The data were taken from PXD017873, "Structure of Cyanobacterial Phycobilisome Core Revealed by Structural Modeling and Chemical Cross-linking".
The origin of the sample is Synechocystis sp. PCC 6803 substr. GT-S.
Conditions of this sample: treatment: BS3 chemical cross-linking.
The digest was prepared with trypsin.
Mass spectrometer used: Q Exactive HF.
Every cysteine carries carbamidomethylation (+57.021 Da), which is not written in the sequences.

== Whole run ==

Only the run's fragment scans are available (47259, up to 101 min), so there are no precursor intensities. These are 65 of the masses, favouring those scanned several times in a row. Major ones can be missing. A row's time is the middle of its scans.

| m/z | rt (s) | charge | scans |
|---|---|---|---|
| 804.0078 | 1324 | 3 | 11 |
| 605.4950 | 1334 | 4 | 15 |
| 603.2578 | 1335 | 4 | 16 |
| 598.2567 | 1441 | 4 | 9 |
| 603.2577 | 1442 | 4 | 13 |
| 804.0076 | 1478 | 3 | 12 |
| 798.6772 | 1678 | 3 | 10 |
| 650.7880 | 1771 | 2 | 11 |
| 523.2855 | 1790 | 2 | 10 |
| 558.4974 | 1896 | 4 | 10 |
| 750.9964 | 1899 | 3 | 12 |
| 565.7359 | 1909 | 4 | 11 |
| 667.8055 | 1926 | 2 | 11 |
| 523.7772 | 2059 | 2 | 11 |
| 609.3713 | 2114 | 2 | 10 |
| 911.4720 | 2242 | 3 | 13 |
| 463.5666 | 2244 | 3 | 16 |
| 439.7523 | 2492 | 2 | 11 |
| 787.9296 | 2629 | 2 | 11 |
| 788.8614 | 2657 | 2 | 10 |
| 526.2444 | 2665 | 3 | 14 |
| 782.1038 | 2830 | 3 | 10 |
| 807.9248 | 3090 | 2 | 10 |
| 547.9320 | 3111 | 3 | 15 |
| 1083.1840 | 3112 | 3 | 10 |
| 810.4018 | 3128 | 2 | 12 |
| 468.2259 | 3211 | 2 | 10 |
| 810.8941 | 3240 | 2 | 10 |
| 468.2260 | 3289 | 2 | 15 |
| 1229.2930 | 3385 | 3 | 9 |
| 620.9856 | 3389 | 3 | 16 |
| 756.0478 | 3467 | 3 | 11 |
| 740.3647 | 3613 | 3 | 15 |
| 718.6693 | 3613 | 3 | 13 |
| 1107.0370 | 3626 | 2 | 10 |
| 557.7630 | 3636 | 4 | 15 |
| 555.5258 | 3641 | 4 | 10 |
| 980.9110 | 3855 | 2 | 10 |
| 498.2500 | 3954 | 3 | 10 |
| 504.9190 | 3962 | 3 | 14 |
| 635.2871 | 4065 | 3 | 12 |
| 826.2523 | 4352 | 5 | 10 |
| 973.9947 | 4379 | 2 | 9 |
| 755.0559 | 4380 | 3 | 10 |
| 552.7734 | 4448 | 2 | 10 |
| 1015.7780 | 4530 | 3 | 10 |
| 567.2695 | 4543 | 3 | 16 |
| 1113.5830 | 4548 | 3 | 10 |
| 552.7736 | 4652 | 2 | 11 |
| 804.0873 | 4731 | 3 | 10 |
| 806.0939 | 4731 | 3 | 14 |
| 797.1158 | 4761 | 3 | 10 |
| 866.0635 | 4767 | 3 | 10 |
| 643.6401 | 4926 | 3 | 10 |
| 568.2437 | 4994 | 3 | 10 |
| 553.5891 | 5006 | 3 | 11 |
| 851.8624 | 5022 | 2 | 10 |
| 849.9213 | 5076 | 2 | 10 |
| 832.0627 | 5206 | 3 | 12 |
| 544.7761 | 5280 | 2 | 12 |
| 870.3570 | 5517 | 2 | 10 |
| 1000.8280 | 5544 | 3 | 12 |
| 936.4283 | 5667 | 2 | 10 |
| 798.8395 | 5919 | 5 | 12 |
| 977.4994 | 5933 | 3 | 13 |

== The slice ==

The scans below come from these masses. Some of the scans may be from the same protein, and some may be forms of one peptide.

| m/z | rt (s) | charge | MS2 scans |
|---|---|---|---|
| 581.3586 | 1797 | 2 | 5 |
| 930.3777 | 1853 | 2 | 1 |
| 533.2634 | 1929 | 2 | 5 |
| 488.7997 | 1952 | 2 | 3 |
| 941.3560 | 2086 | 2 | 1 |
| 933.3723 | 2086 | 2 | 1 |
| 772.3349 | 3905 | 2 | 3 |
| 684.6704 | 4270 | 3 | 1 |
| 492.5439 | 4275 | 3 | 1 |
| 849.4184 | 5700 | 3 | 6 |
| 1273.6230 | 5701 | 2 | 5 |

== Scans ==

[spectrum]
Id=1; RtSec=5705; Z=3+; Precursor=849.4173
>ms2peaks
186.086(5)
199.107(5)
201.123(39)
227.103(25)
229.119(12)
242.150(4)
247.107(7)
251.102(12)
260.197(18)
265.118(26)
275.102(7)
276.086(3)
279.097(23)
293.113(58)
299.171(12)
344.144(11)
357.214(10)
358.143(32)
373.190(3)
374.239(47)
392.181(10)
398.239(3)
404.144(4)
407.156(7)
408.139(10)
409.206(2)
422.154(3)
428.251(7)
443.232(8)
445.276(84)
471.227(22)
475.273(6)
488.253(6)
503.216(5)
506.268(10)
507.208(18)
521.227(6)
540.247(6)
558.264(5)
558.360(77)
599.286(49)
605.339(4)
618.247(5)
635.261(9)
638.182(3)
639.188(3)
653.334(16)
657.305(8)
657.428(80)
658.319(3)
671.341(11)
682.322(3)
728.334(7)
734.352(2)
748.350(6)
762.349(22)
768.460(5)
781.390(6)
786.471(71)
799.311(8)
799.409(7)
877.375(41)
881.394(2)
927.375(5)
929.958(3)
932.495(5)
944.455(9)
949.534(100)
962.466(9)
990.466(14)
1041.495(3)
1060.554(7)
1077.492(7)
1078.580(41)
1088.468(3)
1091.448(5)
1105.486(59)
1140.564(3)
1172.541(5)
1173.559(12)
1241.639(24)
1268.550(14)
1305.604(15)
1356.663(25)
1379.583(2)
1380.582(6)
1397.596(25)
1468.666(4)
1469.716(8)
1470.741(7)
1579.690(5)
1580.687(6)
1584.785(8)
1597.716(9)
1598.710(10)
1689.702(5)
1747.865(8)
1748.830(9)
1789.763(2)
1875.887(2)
Interpreted peaks:
* 186.086 = internal-AN
* 199.107 = internal-PE-CO
* 201.123 = b2+
* 227.103 = internal-PE
* 229.119 = internal-DL
* 242.150 = internal-LQ
* 251.102 = internal-YD-CO
* 260.197 = y2+
* 265.118 = internal-YE-CO
* 275.102 = internal-YE-H2O
* 279.097 = internal-YD
* 293.113 = internal-YE
* 299.171 = internal-IAN
* 344.144 = internal-DLD
* 357.214 = y3-NH3+
* 358.143 = internal-PEM
* 373.190 = internal-MLQ
* 374.239 = y3+
* 392.181 = internal-YDL
* 398.239 = internal-VIAN
* 404.144 = internal-EYE-H2O
* 407.156 = internal-QYD
* 408.139 = internal-DYE
* 409.206 = b4-H2O+
* 422.154 = internal-EYE
* 428.251 = y4-NH3+
* 445.276 = y4+
* 471.227 = internal-PEML
* 475.273 = y8++
* 507.208 = internal-YDLD
* 521.227 = internal-LDYE
* 540.247 = b5-H2O+
* 558.264 = b5+
* 558.360 = y5+
* 599.286 = internal-PEMLQ
* 653.334 = b6-H2O+
* 657.428 = y6+
* 671.341 = b6+
* 762.349 = internal-PEMLQY
* 768.460 = y7-H2O+
* 781.390 = b7-H2O+
* 786.471 = y7+
* 799.409 = b7+
* 944.455 = b8-H2O+
* 949.534 = y8+
* 962.466 = b8+
* 1077.492 = b9+
* 1078.580 = y9+
* 1173.559 = y19++
* 1241.639 = y10+
* 1305.604 = b11+
* 1356.663 = y11+
* 1468.666 = b12+
* 1579.690 = b13-H2O+
* 1580.687 = b13-NH3+
* 1584.785 = y13+
* 1597.716 = b13+
* 1598.710 = b13+ isotope
* 1875.887 = y15+
Call: TVPEMLQYDLDYEYEVIANLK - 0.99

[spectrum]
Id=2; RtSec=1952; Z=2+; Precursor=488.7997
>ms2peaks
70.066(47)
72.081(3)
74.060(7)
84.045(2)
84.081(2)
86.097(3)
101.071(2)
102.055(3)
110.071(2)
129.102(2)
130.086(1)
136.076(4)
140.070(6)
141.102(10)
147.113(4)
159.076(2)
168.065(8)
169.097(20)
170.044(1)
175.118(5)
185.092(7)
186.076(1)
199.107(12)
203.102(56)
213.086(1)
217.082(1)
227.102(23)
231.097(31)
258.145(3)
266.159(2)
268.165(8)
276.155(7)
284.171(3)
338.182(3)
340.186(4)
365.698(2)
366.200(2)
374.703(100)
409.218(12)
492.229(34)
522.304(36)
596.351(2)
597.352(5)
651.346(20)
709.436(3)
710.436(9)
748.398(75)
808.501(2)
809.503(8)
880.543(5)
Interpreted peaks:
* 70.066 = P immonium
* 72.081 = V immonium
* 84.045 = Q-NH3 immonium
* 84.081 = K-NH3 immonium
* 86.097 = L/I immonium
* 101.071 = Q immonium
* 110.071 = H immonium
* 129.102 = y1-H2O+
* 130.086 = y1-NH3+
* 141.102 = a2+
* 147.113 = y1+
* 169.097 = b2+
* 266.159 = y2-H2O+
* 268.165 = b3+
* 284.171 = y2+
* 596.351 = y5+
* 709.436 = y6+
* 808.501 = y7+
Call: PAVLAQLHK - 0.75

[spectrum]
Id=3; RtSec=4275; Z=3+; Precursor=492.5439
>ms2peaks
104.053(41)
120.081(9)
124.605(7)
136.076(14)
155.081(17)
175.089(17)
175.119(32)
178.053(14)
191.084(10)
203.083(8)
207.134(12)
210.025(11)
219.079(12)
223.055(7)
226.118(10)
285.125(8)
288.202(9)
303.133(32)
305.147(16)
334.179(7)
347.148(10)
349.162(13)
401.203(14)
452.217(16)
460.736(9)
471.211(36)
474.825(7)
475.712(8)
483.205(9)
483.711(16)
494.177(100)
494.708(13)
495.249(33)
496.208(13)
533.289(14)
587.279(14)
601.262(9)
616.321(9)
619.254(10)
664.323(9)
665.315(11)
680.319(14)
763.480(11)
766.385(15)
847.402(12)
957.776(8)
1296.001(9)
Interpreted peaks: none
Call: not identified

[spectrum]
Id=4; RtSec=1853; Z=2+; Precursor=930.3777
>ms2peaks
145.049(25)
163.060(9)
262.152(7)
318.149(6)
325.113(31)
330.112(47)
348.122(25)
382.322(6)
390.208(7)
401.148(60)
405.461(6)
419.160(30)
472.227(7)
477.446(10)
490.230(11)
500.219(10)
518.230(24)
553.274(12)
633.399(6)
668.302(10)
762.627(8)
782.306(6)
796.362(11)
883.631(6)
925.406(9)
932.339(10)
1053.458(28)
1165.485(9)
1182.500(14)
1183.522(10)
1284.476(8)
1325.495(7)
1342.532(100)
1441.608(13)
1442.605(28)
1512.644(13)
Interpreted peaks:
* 262.152 = y2+
* 318.149 = internal-M(ox)AV
* 330.112 = b3-H2O+
* 348.122 = b3+
* 390.208 = y3+
* 401.148 = b4-H2O+
* 419.160 = b4+
* 500.219 = b5-H2O+
* 518.230 = b5+
* 553.274 = y4+
* 668.302 = y5+
* 796.362 = y6+
* 925.406 = y7+
* 1053.458 = y8+
* 1165.485 = y9-NH3+
* 1182.500 = y9+
* 1325.495 = y10-NH3+
* 1342.532 = y10+
* 1441.608 = y11+
* 1512.644 = y12+
Call: EAM(ox)AVCEQEQDYQSR - 0.99

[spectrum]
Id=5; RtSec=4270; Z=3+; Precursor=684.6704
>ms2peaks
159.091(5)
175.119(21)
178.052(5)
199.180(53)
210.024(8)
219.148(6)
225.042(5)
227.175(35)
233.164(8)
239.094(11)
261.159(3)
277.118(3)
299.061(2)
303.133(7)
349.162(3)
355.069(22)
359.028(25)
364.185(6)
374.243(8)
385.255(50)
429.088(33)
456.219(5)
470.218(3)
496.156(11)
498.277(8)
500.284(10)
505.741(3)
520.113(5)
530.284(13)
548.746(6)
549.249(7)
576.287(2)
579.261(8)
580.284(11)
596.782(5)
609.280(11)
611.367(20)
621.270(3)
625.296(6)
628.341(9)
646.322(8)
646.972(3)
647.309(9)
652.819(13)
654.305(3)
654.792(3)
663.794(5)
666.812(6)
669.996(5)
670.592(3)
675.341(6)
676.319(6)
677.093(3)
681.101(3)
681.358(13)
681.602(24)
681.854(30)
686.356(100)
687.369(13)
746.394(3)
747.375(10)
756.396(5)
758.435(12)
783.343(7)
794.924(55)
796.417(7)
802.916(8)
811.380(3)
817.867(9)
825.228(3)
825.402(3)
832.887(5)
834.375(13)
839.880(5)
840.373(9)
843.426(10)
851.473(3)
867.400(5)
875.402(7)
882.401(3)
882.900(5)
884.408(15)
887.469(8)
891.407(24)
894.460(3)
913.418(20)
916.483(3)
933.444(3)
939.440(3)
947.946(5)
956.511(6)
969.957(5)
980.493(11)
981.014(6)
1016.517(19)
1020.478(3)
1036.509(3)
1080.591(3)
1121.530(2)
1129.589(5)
Interpreted peaks:
* 175.119 = y1+
* 199.180 = a2+
* 227.175 = b2+
* 374.243 = b3+
* 385.255 = y3+
* 500.284 = y4+
* 576.287 = y10-NH3++
* 609.280 = y15+++
* 628.341 = y5+
* 646.972 = y16+++
* 756.396 = y6+
* 783.343 = y13++
* 839.880 = y14++
* 840.373 = y14++ isotope
* 843.426 = y7+
* 884.408 = b7+
* 913.418 = y15++
* 956.511 = y8+
* 969.957 = y16++
Call: ILFLEETPDLSQQDPIR plus a calcium ion in place of two protons (+37.947 Da), site not determined - 0.90

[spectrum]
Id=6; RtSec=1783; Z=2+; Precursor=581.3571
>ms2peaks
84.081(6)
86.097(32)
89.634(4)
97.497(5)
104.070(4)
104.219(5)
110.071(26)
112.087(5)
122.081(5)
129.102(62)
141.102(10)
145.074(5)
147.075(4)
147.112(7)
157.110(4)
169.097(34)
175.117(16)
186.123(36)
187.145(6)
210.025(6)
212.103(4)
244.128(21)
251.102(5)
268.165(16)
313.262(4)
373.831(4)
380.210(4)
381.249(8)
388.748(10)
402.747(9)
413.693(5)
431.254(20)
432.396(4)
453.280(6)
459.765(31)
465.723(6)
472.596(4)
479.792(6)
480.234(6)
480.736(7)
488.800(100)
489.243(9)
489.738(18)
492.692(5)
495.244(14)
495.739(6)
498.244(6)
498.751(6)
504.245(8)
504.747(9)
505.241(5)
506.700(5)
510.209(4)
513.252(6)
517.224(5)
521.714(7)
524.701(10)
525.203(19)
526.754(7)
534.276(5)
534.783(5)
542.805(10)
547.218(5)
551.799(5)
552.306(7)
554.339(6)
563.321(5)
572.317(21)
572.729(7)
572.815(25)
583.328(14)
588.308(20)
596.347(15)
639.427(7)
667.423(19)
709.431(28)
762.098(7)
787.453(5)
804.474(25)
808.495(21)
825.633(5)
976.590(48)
Interpreted peaks:
* 84.081 = K-NH3 immonium
* 86.097 = L/I immonium
* 110.071 = H immonium
* 129.102 = y1-H2O+
* 147.112 = y1+
* 169.097 = b2-NH3+
* 186.123 = b2+
* 268.165 = internal-PAV
* 381.249 = internal-PAVL
* 453.280 = b5+
* 488.800 = y9++
* 596.347 = y5+
* 709.431 = y6+
* 808.495 = y7+
* 976.590 = y9+
Call: GKPAVLAQLHK - 0.95

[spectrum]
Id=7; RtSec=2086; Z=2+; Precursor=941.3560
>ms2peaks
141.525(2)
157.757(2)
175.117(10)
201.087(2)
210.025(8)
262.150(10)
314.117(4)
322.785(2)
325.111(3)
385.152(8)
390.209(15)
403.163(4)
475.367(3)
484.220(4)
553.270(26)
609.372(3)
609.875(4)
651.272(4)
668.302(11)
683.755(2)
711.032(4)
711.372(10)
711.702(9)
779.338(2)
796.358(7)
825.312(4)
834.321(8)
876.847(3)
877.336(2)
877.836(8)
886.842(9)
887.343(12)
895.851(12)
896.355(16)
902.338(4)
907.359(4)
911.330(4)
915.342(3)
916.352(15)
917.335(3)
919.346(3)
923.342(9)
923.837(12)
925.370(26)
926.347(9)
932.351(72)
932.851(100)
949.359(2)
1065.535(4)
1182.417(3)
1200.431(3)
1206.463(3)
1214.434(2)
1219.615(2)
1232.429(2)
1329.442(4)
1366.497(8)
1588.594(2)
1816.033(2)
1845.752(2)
Compared with scan 4, this peptide measures about 21.96 Da heavier. Recurring here: that scan's y2+, y3+, y4+, y5+ and y6+.
Interpreted peaks:
* 175.117 = y1+
* 201.087 = b2+
* 262.150 = y2+
* 314.117 = b3-H2O+
* 385.152 = b4-H2O+
* 390.209 = y3+
* 403.163 = b4+
* 484.220 = b5-H2O+
* 553.270 = y4+
* 651.272 = y5-NH3+
* 668.302 = y5+
* 779.338 = y6-NH3+
* 796.358 = y6+
* 876.847 = y14++
* 932.351 = precursor-H2O++
* 932.851 = precursor-NH3++
* 1329.442 = b11+
Call: EAMAVCEQEQDYQSR with a calcium ion in place of two protons (+37.947 Da) (unlocalised) - 0.90

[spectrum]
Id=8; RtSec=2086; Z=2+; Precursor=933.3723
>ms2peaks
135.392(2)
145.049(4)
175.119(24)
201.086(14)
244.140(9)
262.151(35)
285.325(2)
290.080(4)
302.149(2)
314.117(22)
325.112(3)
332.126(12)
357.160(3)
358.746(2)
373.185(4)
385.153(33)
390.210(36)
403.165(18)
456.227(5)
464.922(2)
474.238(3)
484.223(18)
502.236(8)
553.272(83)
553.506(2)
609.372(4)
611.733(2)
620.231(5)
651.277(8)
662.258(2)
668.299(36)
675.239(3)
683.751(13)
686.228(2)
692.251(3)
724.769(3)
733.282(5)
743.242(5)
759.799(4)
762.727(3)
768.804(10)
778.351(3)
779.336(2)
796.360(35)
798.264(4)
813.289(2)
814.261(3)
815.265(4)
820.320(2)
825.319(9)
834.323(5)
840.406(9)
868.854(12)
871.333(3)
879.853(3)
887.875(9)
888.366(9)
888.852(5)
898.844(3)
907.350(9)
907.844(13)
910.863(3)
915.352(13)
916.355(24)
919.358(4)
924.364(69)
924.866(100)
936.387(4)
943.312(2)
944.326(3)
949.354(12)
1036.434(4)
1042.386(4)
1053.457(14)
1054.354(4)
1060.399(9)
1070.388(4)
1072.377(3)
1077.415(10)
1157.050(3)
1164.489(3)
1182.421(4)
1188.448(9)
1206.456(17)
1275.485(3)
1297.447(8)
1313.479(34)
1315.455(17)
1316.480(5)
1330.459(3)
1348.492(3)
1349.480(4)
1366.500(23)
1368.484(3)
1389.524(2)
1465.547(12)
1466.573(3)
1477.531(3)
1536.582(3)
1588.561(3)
Relative to scan 4, the neutral mass is about 5.99 Da heavier. Recurring here: scan 4's y2+, y3+, y4+, y5+, y6+ and y8+.
Interpreted peaks:
* 175.119 = y1+
* 201.086 = b2+
* 244.140 = y2-H2O+
* 262.151 = y2+
* 314.117 = b3-H2O+
* 332.126 = b3+
* 373.185 = y3-NH3+
* 385.153 = b4-H2O+
* 390.210 = y3+
* 403.165 = b4+
* 474.238 = a5+
* 484.223 = b5-H2O+
* 502.236 = b5+
* 553.272 = y4+
* 651.277 = y5-NH3+
* 662.258 = b6+
* 668.299 = y5+
* 778.351 = y6-H2O+
* 779.336 = y6-NH3+
* 796.360 = y6+
* 813.289 = b7+
* 868.854 = y14++
* 924.364 = precursor-H2O++
* 924.866 = precursor-NH3++
* 1036.434 = y8-NH3+
* 1053.457 = y8+
* 1070.388 = b9+
* 1313.479 = b11+
Call: EAMAVCEQEQDYQSR with a sodium ion in place of a proton (+21.982 Da); the site is not settled - 0.90

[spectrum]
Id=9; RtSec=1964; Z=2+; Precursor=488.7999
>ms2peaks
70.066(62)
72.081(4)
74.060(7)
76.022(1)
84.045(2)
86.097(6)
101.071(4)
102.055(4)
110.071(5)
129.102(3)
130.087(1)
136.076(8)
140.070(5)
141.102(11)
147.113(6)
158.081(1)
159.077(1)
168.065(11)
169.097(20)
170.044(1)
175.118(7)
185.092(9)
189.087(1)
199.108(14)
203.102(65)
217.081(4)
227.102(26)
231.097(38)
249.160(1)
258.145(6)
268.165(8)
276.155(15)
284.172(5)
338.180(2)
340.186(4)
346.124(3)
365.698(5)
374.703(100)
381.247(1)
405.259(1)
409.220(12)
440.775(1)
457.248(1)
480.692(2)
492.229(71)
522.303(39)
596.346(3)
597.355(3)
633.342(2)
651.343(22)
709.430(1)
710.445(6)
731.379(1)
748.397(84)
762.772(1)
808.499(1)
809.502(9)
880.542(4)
Against scan 6, the neutral mass is about 185.11 Da lighter. Shared peaks include that scan's y1+, y5+, y6+ and y7+. Moved by the same mass: that scan's b5+ to 268.165 (b3+ here).
Interpreted peaks:
* 70.066 = P immonium
* 72.081 = V immonium
* 84.045 = Q-NH3 immonium
* 86.097 = L/I immonium
* 101.071 = Q immonium
* 110.071 = H immonium
* 129.102 = y1-H2O+
* 130.087 = y1-NH3+
* 141.102 = a2+
* 147.113 = y1+
* 169.097 = b2+
* 268.165 = b3+
* 284.172 = y2+
* 381.247 = b4+
* 596.346 = y5+
* 709.430 = y6+
* 808.499 = y7+
Call: PAVLAQLHK - 0.50

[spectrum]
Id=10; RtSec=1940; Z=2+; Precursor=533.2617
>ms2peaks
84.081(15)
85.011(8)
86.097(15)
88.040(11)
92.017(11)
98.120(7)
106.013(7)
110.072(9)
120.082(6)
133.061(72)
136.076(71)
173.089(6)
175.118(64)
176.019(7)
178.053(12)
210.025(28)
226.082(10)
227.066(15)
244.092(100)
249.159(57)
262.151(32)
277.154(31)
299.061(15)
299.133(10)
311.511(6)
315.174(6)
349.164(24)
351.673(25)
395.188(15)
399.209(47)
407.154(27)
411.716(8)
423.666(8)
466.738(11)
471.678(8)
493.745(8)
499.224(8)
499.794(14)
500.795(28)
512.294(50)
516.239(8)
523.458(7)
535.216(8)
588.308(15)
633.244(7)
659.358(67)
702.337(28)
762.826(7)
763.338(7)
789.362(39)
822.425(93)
Interpreted peaks:
* 86.097 = L/I immonium
* 88.040 = a1+
* 110.072 = H immonium
* 120.082 = F immonium
* 136.076 = Y immonium
* 175.118 = y1+
* 226.082 = b2-H2O+
* 227.066 = b2-NH3+
* 244.092 = b2+
* 262.151 = y2+
* 399.209 = y3+
* 407.154 = b3+
* 411.716 = y6++
* 466.738 = y7-H2O++
* 512.294 = y4+
* 659.358 = y5+
* 822.425 = y6+
Call: DQYFIHSR - 0.90

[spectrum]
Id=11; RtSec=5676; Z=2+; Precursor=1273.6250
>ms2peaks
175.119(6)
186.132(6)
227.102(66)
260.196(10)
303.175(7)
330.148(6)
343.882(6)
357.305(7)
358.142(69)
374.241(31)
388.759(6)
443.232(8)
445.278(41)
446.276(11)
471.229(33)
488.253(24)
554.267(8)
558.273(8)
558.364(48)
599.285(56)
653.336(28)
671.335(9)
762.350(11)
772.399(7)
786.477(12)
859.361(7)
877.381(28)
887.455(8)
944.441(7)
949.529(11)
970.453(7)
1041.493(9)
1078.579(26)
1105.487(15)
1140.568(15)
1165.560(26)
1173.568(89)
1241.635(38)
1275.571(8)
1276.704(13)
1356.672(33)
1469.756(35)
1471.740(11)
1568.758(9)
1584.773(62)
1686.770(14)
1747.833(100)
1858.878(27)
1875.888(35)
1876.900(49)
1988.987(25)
Same neutral mass as scan 1, at another charge and at about the same time. Recurring here: scan 1's y7+, y8+, y9+, y10+, y11+, y13+, y15+ and y19++.
Interpreted peaks:
* 227.102 = internal-PE
* 260.196 = y2+
* 358.142 = internal-PEM
* 374.241 = y3+
* 445.278 = y4+
* 471.229 = internal-PEML
* 558.364 = y5+
* 599.285 = internal-PEMLQ
* 653.336 = b6-H2O+
* 671.335 = b6+
* 762.350 = internal-PEMLQY
* 786.477 = y7+
* 944.441 = b8-H2O+
* 949.529 = y8+
* 1078.579 = y9+
* 1173.568 = y19++
* 1241.635 = y10+
* 1356.672 = y11+
* 1469.756 = y12+
* 1584.773 = y13+
* 1747.833 = y14+
* 1858.878 = y15-NH3+
* 1875.888 = y15+
* 1876.900 = y15+ isotope
* 1988.987 = y16+
Call: TVPEMLQYDLDYEYEVIANLK - 0.99

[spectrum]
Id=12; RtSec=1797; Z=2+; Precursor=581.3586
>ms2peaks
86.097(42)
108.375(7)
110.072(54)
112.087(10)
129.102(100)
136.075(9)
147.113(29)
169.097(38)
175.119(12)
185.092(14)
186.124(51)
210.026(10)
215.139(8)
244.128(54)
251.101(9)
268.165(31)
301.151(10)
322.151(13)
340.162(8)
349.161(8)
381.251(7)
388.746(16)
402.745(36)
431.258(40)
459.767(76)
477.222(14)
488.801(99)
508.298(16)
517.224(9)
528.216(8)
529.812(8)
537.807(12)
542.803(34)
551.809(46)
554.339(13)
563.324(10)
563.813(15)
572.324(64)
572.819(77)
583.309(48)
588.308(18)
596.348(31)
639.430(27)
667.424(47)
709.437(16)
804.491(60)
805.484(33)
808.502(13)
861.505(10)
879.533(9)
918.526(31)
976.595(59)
The same precursor as scan 6 and at about the same time. Recurring here: that scan's b2+, y1+, y5+, y6+, y7+, y9+ and y9++.
Interpreted peaks:
* 86.097 = L/I immonium
* 110.072 = H immonium
* 129.102 = y1-H2O+
* 147.113 = y1+
* 169.097 = b2-NH3+
* 186.124 = b2+
* 268.165 = internal-PAV
* 381.251 = internal-PAVL
* 431.258 = b9-NH3++
* 488.801 = y9++
* 508.298 = b10++
* 596.348 = y5+
* 709.437 = y6+
* 808.502 = y7+
* 861.505 = b9-NH3+
* 879.533 = y8+
* 976.595 = y9+
Call: GKPAVLAQLHK - 0.99

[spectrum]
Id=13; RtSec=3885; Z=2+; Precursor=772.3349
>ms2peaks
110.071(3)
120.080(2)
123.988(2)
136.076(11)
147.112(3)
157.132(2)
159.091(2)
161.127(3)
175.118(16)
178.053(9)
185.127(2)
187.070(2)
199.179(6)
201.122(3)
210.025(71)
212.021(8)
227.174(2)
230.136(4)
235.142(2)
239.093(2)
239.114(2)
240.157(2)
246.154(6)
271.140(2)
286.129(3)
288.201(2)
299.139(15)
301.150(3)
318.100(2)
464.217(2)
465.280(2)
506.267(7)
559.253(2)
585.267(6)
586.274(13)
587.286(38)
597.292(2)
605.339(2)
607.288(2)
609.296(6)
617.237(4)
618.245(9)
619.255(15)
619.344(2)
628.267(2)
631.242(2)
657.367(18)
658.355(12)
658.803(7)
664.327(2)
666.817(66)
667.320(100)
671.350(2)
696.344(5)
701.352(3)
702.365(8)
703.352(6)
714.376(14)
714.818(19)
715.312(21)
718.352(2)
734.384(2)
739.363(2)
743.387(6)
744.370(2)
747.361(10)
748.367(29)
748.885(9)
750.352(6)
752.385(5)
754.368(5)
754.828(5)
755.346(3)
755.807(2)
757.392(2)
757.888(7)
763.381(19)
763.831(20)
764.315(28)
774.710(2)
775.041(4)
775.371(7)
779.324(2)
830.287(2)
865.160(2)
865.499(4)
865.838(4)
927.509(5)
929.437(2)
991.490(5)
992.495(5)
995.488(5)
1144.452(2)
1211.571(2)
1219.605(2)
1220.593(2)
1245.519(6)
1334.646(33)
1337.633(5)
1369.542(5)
Interpreted peaks: none
Call: unassigned

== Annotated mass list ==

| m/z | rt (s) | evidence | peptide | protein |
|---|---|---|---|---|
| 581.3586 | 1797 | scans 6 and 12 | GKPAVLAQLHK | bfrA |
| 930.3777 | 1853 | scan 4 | EAM(ox)AVCEQEQDYQSR | bfrA |
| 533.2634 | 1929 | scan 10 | DQYFIHSR | bfrA |
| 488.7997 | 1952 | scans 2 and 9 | PAVLAQLHK (uncertain) | bfrA, if the peptide is right |
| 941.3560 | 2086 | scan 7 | EAMAVCEQEQDYQSR and a calcium ion in place of two protons (+37.947 Da), position not fixed by the fragments | bfrA |
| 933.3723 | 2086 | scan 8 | EAMAVCEQEQDYQSR, carrying a sodium ion in place of a proton (+21.982 Da) at an undetermined site | bfrA |
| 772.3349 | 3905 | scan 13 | unknown | - |
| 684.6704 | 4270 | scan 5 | ILFLEETPDLSQQDPIR, carrying a calcium ion in place of two protons (+37.947 Da) at an undetermined site | bfrA |
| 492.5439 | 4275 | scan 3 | unknown | - |
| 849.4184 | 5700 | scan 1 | TVPEMLQYDLDYEYEVIANLK | bfrA |
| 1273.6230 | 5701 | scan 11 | TVPEMLQYDLDYEYEVIANLK | bfrA |

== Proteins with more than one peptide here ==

- Scans 1, 4, 5, 6, 7, 8, 10, 11 and 12: 5 peptides of Bacterial ferritin (bfrA, P24602). These scans cover residues 3-13, 23-30, 62-78 and 82-117 of its 156 residues. Scans 2 and 9 may belong here too.